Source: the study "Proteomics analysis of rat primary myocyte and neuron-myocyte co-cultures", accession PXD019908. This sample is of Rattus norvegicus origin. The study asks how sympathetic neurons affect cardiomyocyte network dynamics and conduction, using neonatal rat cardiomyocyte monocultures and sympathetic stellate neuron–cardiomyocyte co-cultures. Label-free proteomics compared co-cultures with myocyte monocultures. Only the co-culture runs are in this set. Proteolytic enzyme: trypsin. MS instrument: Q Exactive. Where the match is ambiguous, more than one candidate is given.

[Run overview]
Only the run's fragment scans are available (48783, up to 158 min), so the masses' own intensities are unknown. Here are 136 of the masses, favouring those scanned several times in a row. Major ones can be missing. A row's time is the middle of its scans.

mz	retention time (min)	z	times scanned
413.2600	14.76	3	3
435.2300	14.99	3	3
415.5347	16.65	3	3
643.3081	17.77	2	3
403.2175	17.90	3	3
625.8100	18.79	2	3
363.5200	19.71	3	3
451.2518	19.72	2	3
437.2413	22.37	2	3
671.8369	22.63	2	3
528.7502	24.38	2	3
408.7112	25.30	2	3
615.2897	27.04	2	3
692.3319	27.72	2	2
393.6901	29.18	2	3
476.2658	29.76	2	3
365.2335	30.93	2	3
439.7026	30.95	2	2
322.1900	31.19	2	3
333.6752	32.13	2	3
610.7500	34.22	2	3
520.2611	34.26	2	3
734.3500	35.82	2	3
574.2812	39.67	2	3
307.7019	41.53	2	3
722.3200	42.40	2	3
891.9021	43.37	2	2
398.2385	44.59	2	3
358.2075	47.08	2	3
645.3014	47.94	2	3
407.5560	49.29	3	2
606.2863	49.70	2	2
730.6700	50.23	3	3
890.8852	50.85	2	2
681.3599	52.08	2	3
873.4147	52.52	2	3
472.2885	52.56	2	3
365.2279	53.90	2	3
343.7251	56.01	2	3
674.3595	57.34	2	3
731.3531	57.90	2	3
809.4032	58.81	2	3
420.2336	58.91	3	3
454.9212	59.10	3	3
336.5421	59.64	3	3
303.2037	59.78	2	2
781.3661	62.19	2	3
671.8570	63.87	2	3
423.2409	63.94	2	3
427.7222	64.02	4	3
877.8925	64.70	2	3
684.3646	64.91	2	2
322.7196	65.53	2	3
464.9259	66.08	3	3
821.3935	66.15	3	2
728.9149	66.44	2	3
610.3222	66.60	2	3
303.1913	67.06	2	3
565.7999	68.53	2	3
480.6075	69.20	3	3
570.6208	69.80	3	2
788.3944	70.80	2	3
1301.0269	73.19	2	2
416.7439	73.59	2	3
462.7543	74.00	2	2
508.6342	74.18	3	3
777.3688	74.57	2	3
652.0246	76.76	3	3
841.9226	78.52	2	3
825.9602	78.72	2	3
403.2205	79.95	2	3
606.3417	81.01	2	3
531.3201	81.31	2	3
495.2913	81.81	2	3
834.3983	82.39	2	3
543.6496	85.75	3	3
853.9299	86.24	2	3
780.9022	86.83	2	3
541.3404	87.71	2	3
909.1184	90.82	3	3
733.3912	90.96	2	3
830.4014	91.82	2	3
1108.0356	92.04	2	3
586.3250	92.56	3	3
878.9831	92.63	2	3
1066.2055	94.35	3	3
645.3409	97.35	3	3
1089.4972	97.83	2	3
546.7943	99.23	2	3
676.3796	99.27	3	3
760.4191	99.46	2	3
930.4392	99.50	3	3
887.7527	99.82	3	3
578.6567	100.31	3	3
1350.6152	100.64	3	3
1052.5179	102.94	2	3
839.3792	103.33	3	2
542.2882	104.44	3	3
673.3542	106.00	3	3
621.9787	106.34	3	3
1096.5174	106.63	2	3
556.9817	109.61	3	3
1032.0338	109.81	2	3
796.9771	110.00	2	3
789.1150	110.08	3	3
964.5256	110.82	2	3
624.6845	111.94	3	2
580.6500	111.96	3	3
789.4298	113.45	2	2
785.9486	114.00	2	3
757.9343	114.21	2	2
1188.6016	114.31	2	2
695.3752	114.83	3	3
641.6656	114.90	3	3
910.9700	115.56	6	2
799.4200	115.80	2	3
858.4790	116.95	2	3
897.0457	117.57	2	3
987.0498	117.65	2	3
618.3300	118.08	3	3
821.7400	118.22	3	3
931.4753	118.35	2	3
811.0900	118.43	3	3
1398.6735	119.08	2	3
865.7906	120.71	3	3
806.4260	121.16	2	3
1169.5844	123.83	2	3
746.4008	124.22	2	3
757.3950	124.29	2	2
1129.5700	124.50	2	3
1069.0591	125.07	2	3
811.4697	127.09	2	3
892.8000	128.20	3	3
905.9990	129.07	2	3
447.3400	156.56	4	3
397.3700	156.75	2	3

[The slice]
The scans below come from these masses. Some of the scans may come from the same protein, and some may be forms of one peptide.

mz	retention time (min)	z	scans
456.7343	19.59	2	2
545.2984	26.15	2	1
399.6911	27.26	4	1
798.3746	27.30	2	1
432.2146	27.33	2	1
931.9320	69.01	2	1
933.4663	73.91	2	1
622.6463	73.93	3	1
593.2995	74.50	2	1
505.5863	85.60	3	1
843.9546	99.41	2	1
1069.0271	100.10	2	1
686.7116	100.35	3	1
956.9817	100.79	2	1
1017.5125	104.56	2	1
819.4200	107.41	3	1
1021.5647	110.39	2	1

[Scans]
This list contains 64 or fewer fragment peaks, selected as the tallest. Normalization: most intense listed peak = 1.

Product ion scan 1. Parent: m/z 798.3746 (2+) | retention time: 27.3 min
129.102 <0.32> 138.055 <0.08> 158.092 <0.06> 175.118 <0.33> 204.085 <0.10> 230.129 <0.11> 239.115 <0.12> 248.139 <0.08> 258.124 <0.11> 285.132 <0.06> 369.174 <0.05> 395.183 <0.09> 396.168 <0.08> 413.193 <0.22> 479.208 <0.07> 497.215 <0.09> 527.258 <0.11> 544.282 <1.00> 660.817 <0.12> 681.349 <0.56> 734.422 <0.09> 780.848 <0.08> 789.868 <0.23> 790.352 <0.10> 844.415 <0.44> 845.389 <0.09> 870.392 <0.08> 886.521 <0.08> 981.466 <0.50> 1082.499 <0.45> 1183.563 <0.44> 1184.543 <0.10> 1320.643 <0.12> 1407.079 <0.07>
Peaks accounted for: 158.092 (y1-NH3), 175.118 (y1), 239.115 (HT internal), 248.139 (a2), 258.124 (b2-H2O), 395.183 (b3-H2O), 396.168 (b3-NH3), 413.193 (b3), 497.215 (b4-NH3), 527.258 (y5-NH3), 544.282 (y5), 660.817 (y11^2+), 681.349 (y6), 789.868 (parent-NH3^2+), 844.415 (y7), 981.466 (y8), 1082.499 (y9), 1183.563 (y10), 1320.643 (y11)
Rank 1: QFHTTHYHPSNAR - near certain, 99%
From: Presequence protease, mitochondrial (Pitrm1, A0A0G2K6D5)

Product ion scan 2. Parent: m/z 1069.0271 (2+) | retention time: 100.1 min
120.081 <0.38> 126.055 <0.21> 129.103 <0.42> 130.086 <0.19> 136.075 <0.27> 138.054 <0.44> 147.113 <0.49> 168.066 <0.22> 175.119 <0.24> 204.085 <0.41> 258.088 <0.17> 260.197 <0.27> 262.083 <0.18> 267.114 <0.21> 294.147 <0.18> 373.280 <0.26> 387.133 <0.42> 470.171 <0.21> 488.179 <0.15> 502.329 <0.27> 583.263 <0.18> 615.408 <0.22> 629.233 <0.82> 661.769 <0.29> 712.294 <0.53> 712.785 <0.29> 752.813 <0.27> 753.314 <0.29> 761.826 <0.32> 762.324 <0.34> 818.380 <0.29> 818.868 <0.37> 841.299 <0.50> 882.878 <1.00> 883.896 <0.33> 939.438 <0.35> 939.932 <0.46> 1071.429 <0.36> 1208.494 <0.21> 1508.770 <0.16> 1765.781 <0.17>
Peaks accounted for: 129.103 (y1-H2O), 130.086 (y1-NH3), 147.113 (y1), 260.197 (y2), 373.280 (y3), 502.329 (y4), 615.408 (y5), 629.233 (b5), 661.769 (b11^2+), 712.294 (b12^2+), 752.813 (b13-H2O^2+), 753.314 (b13-NH3^2+), 761.826 (b13^2+), 762.324 (b13^2+ isotope), 818.380 (b14^2+), 841.299 (b7), 882.878 (b15^2+), 939.438 (b16^2+), 939.932 (b16^2+ isotope), 1071.429 (b9), 1208.494 (b10)
Rank 1: C(+39.99)DVRDPDMVHNTVLELIK - likely, 70%; alternatively none of these - long shot, 30%
From: 2,4-dienoyl-CoA reductase [(3E)-enoyl-CoA-producing], mitochondrial (Decr1, Q64591), if the peptide is right

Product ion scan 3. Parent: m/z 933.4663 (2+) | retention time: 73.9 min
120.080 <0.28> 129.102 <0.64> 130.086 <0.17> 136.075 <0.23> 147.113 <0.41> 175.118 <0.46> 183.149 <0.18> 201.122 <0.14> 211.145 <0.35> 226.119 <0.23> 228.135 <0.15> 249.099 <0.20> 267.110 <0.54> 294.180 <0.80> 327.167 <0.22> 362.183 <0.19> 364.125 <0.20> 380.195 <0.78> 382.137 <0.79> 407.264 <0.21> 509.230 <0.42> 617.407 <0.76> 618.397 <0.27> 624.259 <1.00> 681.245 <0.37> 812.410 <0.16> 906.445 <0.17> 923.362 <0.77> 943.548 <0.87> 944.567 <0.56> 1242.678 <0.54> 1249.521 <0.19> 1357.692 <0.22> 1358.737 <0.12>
Peaks accounted for: 120.080 (F immonium), 129.102 (y1-H2O), 130.086 (y1-NH3), 147.113 (y1), 183.149 (PL-CO internal), 211.145 (PL internal), 226.119 (PQ internal), 249.099 (EH-H2O internal), 267.110 (EH internal), 294.180 (y2), 327.167 (PQT internal), 362.183 (b3-H2O), 364.125 (HED-H2O internal), 380.195 (b3), 382.137 (HED internal), 407.264 (y3), 509.230 (b4), 617.407 (y5), 624.259 (b5), 812.410 (y14^2+), 923.362 (b8), 943.548 (y8), 1242.678 (y11), 1249.521 (b11), 1357.692 (y12)
Rank 1: LEHEDPSDPQTPLIFK - near certain, 99%
From: Presequence protease, mitochondrial (Pitrm1, A0A0G2K6D5)

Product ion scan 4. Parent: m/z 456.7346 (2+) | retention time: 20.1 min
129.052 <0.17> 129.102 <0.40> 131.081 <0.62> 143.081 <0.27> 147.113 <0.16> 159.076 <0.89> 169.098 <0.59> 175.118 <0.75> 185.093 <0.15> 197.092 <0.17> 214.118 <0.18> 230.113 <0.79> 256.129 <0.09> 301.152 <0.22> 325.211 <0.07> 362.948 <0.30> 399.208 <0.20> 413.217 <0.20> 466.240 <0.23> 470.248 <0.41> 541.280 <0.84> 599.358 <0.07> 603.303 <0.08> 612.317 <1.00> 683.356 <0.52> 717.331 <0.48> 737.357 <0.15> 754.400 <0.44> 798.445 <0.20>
Peaks accounted for: 131.081 (a2), 143.081 (AA internal), 159.076 (b2), 175.118 (y1), 214.118 (AAA internal), 230.113 (b3), 301.152 (b4), 399.208 (y3), 413.217 (y9^2+), 470.248 (y4), 541.280 (y5), 612.317 (y6), 683.356 (y7), 737.357 (y8-NH3), 754.400 (y8)
Rank 1: SAAAAAASHR - near certain, 99%
From: Probable phospholipid-transporting ATPase IIB (Atp9b, D4ABB8)

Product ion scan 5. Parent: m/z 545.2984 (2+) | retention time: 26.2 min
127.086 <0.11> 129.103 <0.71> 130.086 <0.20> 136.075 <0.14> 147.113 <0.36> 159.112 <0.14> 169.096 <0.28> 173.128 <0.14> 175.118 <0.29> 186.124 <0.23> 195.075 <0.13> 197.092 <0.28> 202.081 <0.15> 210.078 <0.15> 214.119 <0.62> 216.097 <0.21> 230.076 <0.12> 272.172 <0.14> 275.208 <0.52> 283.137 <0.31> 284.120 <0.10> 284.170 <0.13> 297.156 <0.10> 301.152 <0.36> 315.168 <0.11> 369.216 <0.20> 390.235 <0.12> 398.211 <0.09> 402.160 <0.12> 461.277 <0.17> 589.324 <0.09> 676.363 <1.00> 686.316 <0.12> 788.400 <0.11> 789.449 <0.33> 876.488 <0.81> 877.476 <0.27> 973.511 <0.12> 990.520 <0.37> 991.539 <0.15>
Peaks accounted for: 129.103 (y1-H2O), 130.086 (y1-NH3), 147.113 (y1), 186.124 (a2), 197.092 (b2-NH3), 202.081 (NS internal), 214.119 (b2), 216.097 (SQ internal), 275.208 (y2), 283.137 (b3-H2O), 297.156 (NSL-H2O internal), 301.152 (b3), 315.168 (NSL internal), 390.235 (y3), 402.160 (SQAD internal), 461.277 (y4), 676.363 (y6), 789.449 (y7), 876.488 (y8), 990.520 (y9)
Rank 1: VNSLSQADKK - near certain, 99%
From: Presequence protease, mitochondrial (Pitrm1, A0A0G2K6D5)

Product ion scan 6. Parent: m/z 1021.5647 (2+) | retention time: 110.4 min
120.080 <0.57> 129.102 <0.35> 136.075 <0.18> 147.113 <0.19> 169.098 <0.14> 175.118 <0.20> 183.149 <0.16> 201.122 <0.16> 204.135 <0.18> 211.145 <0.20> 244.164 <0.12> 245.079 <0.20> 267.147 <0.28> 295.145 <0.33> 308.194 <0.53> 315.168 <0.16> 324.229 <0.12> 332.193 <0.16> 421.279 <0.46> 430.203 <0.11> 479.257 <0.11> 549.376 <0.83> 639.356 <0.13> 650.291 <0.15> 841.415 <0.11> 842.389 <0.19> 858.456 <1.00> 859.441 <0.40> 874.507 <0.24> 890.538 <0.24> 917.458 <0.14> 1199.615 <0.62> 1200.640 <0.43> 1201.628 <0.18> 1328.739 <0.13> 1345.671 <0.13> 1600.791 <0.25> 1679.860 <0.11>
Peaks accounted for: 120.080 (F immonium), 129.102 (y1-H2O), 147.113 (y1), 204.135 (y2), 267.147 (a2), 295.145 (b2), 315.168 (y3-NH3), 324.229 (PIL internal), 332.193 (y3), 421.279 (PPIL internal), 479.257 (y4), 549.376 (PPILK internal), 841.415 (y8-NH3), 858.456 (y8), 874.507 (y16^2+), 1199.615 (y11)
Rank 1: FFPPILKPMLPPNAFQGK - very likely, 90%
From: 2,4-dienoyl-CoA reductase [(3E)-enoyl-CoA-producing], mitochondrial (Decr1, Q64591)

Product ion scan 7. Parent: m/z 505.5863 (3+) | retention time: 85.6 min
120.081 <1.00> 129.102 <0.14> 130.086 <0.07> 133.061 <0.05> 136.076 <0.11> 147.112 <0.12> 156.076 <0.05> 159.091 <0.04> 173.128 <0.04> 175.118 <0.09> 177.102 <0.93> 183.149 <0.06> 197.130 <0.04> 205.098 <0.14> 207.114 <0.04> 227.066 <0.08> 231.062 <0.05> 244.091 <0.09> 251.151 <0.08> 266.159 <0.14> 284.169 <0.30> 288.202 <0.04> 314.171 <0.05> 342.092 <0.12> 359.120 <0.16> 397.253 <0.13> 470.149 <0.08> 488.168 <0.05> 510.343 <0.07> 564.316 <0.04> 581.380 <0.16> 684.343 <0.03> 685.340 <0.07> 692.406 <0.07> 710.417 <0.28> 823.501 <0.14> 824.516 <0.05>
Peaks accounted for: 120.081 (F immonium), 129.102 (y1-H2O), 130.086 (y1-NH3), 147.112 (y1), 177.102 (a2), 205.098 (b2), 231.062 (DD internal), 244.091 (DQ internal), 251.151 (LH internal), 266.159 (y2-H2O), 284.169 (y2), 314.171 (IEA internal), 359.120 (DDQ internal), 397.253 (y3), 510.343 (y4), 581.380 (y5), 692.406 (y6-H2O), 710.417 (y6), 823.501 (y7)
Rank 1: GFEDDQIEALLHK - near certain, 99%
From: Presequence protease, mitochondrial (Pitrm1, A0A0G2K6D5)

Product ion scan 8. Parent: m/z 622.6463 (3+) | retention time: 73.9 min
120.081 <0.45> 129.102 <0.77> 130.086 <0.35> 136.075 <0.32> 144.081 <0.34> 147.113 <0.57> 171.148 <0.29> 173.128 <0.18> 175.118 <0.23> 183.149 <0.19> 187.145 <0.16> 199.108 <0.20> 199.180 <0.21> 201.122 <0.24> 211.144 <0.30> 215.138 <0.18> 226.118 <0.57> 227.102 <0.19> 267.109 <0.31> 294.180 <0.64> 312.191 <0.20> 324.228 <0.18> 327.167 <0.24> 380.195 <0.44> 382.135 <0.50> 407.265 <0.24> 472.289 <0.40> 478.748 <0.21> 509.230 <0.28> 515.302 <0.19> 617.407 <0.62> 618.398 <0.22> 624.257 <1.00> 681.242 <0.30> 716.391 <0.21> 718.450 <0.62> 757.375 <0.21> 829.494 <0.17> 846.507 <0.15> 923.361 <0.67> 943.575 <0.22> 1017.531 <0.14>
Same neutral mass as scan 3, at another charge and at about the same time. Recurring here: that scan's b3, b4, b5, b8, y1, y2, y3 and y5.
Peaks accounted for: 120.081 (F immonium), 129.102 (y1-H2O), 130.086 (y1-NH3), 147.113 (y1), 183.149 (PL-CO internal), 199.108 (TP internal), 211.144 (PL internal), 215.138 (a2), 226.118 (PQ internal), 267.109 (EH internal), 294.180 (y2), 312.191 (TPL internal), 324.228 (PLI internal), 327.167 (PQT internal), 380.195 (b3), 382.135 (HED internal), 407.265 (y3), 472.289 (y8^2+), 509.230 (b4), 617.407 (y5), 624.257 (b5), 718.450 (y6), 829.494 (y7-NH3), 846.507 (y7), 923.361 (b8), 943.575 (y8)
Rank 1: LEHEDPSDPQTPLIFK - near certain, 99%
From: Presequence protease, mitochondrial (Pitrm1, A0A0G2K6D5)

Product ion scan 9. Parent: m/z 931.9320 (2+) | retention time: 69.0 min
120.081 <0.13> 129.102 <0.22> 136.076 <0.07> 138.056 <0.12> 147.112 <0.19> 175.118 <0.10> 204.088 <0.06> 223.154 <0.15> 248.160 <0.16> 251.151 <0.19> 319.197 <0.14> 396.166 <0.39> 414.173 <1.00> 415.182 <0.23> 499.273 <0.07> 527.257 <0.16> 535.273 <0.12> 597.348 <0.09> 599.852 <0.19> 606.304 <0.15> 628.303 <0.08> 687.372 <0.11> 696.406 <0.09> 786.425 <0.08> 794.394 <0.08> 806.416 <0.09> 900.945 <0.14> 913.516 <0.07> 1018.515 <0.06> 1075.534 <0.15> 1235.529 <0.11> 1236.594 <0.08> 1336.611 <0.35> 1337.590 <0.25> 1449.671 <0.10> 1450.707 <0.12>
Peaks accounted for: 120.081 (F immonium), 129.102 (y1-H2O), 147.112 (y1), 223.154 (HI-CO internal), 248.160 (y2), 251.151 (HI internal), 319.197 (y3), 396.166 (b3-H2O), 414.173 (b3), 527.257 (b4), 535.273 (y5), 606.304 (y6), 628.303 (b5), 806.416 (y8), 1018.515 (y10), 1075.534 (y11), 1336.611 (y13), 1449.671 (y14)
Rank 1: EFHITC(+57.02)GPDSLATDATK - near certain, 99%
From: Presequence protease, mitochondrial (Pitrm1, A0A0G2K6D5)

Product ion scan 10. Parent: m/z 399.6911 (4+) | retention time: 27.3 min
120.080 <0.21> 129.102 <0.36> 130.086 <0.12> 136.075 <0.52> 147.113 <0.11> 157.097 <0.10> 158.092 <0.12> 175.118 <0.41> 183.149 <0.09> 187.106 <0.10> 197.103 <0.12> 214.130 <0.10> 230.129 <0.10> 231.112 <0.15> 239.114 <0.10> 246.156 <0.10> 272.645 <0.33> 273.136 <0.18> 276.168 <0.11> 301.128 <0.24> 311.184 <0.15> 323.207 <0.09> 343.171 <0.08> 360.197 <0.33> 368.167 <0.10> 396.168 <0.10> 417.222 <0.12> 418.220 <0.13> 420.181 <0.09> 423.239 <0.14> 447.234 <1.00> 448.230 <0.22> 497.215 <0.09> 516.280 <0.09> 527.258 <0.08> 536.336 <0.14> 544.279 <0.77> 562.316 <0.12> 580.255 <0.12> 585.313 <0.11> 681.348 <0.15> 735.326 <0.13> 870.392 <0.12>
The same neutral mass as scan 1, in a different charge state and at about the same time. The peaks in common include scan 1's y1, y5 and y6.
Peaks accounted for: 120.080 (F immonium), 136.075 (Y immonium), 158.092 (y1-NH3), 175.118 (y1), 239.114 (HT internal), 246.156 (y2), 272.645 (y5^2+), 273.136 (HY-CO internal), 301.128 (HY internal), 343.171 (y3-NH3), 360.197 (y3), 368.167 (b6-NH3^2+), 396.168 (b3-NH3), 447.234 (y4), 497.215 (b4-NH3), 527.258 (y5-NH3), 544.279 (y5), 681.348 (y6), 735.326 (b6-NH3)
Rank 1: QFHTTHYHPSNAR - near certain, 99%
From: Presequence protease, mitochondrial (Pitrm1, A0A0G2K6D5)

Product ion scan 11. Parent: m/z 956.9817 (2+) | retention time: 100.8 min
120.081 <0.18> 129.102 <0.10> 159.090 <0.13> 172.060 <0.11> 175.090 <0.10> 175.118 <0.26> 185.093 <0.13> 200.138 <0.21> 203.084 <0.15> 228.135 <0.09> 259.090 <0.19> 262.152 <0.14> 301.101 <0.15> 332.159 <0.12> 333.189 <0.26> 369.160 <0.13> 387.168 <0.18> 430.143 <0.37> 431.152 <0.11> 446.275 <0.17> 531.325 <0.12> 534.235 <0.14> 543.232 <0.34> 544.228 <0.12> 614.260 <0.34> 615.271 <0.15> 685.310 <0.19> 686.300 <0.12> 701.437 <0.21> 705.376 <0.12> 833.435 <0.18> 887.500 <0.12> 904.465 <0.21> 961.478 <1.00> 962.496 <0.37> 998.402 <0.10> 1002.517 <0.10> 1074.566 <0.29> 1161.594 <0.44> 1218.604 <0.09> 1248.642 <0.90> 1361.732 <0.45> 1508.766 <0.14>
Peaks accounted for: 120.081 (F immonium), 175.090 (a2), 175.118 (y1), 203.084 (b2), 262.152 (y2), 333.189 (y3), 387.168 (b4-H2O), 446.275 (y4), 534.235 (b5-H2O), 705.376 (y6), 833.435 (y7), 904.465 (y8), 961.478 (y9), 1074.566 (y10), 1161.594 (y11), 1248.642 (y12), 1361.732 (y13), 1508.766 (y14)
Rank 1: AMTTFLSSLGAQC(+57.02)VIASR - near certain, 99%
From: 2,4-dienoyl-CoA reductase [(3E)-enoyl-CoA-producing], mitochondrial (Decr1, Q64591)

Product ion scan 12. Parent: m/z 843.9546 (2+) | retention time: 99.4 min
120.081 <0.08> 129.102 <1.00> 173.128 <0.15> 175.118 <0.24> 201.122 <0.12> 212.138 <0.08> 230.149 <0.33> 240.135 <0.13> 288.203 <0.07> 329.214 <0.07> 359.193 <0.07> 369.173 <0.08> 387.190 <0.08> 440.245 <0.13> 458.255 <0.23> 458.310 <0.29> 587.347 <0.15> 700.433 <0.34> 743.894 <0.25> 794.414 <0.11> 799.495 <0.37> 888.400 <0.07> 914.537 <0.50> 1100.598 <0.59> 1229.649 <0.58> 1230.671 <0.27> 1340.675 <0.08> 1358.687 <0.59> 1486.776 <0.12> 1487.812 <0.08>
Peaks accounted for: 173.128 (a2), 175.118 (y1), 201.122 (b2), 212.138 (TK-H2O internal), 230.149 (TK internal), 288.203 (y2), 329.214 (b3), 440.245 (b4-H2O), 458.255 (b4), 458.310 (y4), 587.347 (y5), 700.433 (y6), 743.894 (y12^2+), 794.414 (y13^2+), 799.495 (y7), 888.400 (b7), 914.537 (y8), 1100.598 (y9), 1229.649 (y10), 1340.675 (y11-H2O), 1358.687 (y11), 1486.776 (y12)
Rank 1: VTKEEWDVIEGLIR - near certain, 99%
From: 2,4-dienoyl-CoA reductase [(3E)-enoyl-CoA-producing], mitochondrial (Decr1, Q64591)

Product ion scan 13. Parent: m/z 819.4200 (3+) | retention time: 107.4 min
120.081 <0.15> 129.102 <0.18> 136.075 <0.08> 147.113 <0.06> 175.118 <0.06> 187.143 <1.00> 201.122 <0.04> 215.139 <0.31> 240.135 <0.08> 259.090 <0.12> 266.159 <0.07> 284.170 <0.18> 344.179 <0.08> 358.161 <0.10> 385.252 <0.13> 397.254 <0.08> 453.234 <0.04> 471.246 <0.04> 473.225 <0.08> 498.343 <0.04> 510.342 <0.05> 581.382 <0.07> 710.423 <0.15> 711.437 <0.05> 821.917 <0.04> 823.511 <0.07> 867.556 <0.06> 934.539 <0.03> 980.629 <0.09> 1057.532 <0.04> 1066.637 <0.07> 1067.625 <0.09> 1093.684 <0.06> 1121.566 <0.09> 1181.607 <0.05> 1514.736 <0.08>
Relative to scan 7, this peptide measures about 941.50 Da heavier. The peaks in common include scan 7's y1, y2, y3, y4, y5, y6 and y7.
Peaks accounted for: 120.081 (F immonium), 129.102 (y1-H2O), 147.113 (y1), 187.143 (a2), 215.139 (b2), 259.090 (EE internal), 266.159 (y2-H2O), 284.170 (y2), 344.179 (b3), 358.161 (EEV internal), 397.254 (y3), 471.246 (IEEV internal), 473.225 (b4), 510.342 (y4), 581.382 (y5), 710.423 (y6), 821.917 (y14^2+), 823.511 (y7), 934.539 (y8-NH3), 1121.566 (y19^2+), 1181.607 (y10), 1514.736 (y13)
Rank 1: TIEEVIEKGFEDDQIEALLHK - near certain, 99%
From: Presequence protease, mitochondrial (Pitrm1, A0A0G2K6D5)

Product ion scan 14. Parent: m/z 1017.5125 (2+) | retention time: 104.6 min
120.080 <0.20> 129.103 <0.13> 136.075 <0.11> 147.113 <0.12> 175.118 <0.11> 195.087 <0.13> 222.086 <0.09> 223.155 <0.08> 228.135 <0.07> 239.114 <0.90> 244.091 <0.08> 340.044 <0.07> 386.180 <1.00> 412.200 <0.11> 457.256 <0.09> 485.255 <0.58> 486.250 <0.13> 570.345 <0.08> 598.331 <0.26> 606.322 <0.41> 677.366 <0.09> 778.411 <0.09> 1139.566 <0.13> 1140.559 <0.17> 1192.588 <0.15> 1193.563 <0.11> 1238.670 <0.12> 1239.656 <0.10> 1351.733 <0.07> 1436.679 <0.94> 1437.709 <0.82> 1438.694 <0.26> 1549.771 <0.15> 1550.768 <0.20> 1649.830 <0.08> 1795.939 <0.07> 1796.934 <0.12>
Peaks accounted for: 120.080 (F immonium), 136.075 (Y immonium), 175.118 (y1), 239.114 (b2), 386.180 (b3), 457.256 (a4), 485.255 (b4), 598.331 (b5), 677.366 (b6-H2O), 1192.588 (y10), 1436.679 (y12), 1549.771 (y13), 1550.768 (y13 isotope), 1795.939 (y15), 1796.934 (y15 isotope)
Rank 1: THFVLPFPVNYVGEC(+57.02)VR - very likely, 90%
From: Presequence protease, mitochondrial (Pitrm1, A0A0G2K6D5)

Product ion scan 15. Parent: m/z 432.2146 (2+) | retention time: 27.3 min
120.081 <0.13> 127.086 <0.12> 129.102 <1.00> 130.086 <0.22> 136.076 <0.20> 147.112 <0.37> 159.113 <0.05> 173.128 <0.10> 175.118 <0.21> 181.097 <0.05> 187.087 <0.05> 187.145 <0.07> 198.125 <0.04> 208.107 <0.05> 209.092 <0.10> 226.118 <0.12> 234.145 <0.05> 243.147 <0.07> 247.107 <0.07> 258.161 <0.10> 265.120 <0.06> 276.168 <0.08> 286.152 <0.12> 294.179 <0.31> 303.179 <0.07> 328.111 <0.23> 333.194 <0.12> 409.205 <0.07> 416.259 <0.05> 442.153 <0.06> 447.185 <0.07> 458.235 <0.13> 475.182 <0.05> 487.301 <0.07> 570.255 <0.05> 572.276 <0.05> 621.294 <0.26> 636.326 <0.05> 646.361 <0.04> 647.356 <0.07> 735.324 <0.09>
Peaks accounted for: 120.081 (F immonium), 129.102 (y1-H2O), 130.086 (y1-NH3), 147.112 (y1), 226.118 (b2-NH3), 243.147 (b2), 276.168 (y2-H2O), 294.179 (y2), 328.111 (PDD internal), 409.205 (y3), 442.153 (NPDD internal), 475.182 (PDDF internal), 570.255 (b5), 621.294 (y5), 735.324 (y6)
Rank 1: KNPDDFK - near certain, 99%
From: AP-2 complex subunit alpha (Ap2a1, D3ZUY8)

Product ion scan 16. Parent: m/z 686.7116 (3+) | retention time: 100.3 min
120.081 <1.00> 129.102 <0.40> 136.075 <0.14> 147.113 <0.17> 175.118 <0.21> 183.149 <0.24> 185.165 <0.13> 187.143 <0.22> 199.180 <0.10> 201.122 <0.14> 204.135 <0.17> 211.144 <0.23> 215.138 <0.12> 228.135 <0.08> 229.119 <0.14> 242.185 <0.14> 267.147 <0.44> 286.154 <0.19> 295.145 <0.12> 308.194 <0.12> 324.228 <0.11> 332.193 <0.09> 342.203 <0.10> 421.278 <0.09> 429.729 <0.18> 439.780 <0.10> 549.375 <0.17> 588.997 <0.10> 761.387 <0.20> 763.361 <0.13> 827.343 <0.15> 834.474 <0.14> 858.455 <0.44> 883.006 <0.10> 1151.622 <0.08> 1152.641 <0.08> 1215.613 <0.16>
Relative to scan 6, the neutral mass is about 16.00 Da heavier. The peaks in common include scan 6's b2, y1, y2, y3 and y8. Moved by the same mass: scan 6's y11 to 1215.613.
Peaks accounted for: 120.081 (F immonium), 129.102 (y1-H2O), 147.113 (y1), 183.149 (PI-CO internal), 204.135 (y2), 211.144 (PI internal), 242.185 (LK internal), 267.147 (a2), 295.145 (b2), 324.228 (PIL internal), 332.193 (y3), 421.278 (PPIL internal), 429.729 (y8^2+), 549.375 (PPILK internal), 761.387 (y7), 858.455 (y8), 1151.622 (y11-CH4SO), 1215.613 (y11)
Rank 1: FFPPILKPM(+15.99)LPPNAFQGK - very likely, 90%
From: 2,4-dienoyl-CoA reductase [(3E)-enoyl-CoA-producing], mitochondrial (Decr1, Q64591)

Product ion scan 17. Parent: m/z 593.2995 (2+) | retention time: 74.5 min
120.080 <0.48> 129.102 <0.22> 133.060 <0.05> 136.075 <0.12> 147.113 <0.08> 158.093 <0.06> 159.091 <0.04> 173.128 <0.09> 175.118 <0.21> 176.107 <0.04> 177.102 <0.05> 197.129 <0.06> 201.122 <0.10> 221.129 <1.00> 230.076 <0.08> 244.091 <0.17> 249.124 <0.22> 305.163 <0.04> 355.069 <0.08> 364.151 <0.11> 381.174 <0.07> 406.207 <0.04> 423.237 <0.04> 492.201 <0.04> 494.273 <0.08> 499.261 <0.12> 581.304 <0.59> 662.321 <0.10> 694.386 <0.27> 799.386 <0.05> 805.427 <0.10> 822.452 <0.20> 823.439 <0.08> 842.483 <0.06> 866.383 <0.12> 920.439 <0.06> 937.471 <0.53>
Peaks accounted for: 120.080 (F immonium), 158.093 (y1-NH3), 173.128 (IS-CO internal), 175.118 (y1), 201.122 (IS internal), 221.129 (a2), 244.091 (DQ internal), 249.124 (b2), 305.163 (y2-NH3), 364.151 (b3), 406.207 (y3-NH3), 423.237 (y3), 492.201 (b4), 494.273 (y4), 581.304 (y5), 694.386 (y6), 805.427 (y7-NH3), 822.452 (y7), 920.439 (y8-NH3), 937.471 (y8)
Rank 1: TFDQISATFR - near certain, 99%
From: Solute carrier family 2, facilitated glucose transporter member 4 (Slc2a4, P19357)

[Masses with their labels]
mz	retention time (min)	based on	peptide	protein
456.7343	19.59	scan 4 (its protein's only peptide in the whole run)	SAAAAAASHR	Atp9b (rests on one peptide)
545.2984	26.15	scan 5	VNSLSQADKK	Pitrm1
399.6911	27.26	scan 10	QFHTTHYHPSNAR	Pitrm1
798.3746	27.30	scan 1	QFHTTHYHPSNAR	Pitrm1
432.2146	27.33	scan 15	KNPDDFK	Ap2a1
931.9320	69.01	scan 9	EFHITC(+57.02)GPDSLATDATK	Pitrm1
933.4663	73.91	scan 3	LEHEDPSDPQTPLIFK	Pitrm1
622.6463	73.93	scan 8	LEHEDPSDPQTPLIFK	Pitrm1
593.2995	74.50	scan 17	TFDQISATFR	Slc2a4
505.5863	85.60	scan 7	GFEDDQIEALLHK	Pitrm1
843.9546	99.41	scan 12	VTKEEWDVIEGLIR	Decr1
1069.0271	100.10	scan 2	C(+39.99)DVRDPDMVHNTVLELIK (uncertain)	Decr1, if the peptide is right
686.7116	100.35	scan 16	FFPPILKPM(+15.99)LPPNAFQGK	Decr1
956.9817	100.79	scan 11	AMTTFLSSLGAQC(+57.02)VIASR	Decr1
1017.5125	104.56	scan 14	THFVLPFPVNYVGEC(+57.02)VR	Pitrm1
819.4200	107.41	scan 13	TIEEVIEKGFEDDQIEALLHK	Pitrm1
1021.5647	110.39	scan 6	FFPPILKPMLPPNAFQGK	Decr1

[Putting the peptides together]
- Scans 1, 3, 5, 7, 8, 9, 10, 13 and 14: 7 peptides of Presequence protease, mitochondrial (Pitrm1, A0A0G2K6D5). These scans cover residues 183-198, 251-263, 307-323, 410-430, 525-534 and 853-869 of its 1035 residues.
- Scans 6, 11, 12 and 16: 3 peptides of 2,4-dienoyl-CoA reductase [(3E)-enoyl-CoA-producing], mitochondrial (Decr1, Q64591). These scans cover residues 43-60, 74-91 and 317-330 of its 335 residues. Scan 2 may belong here too.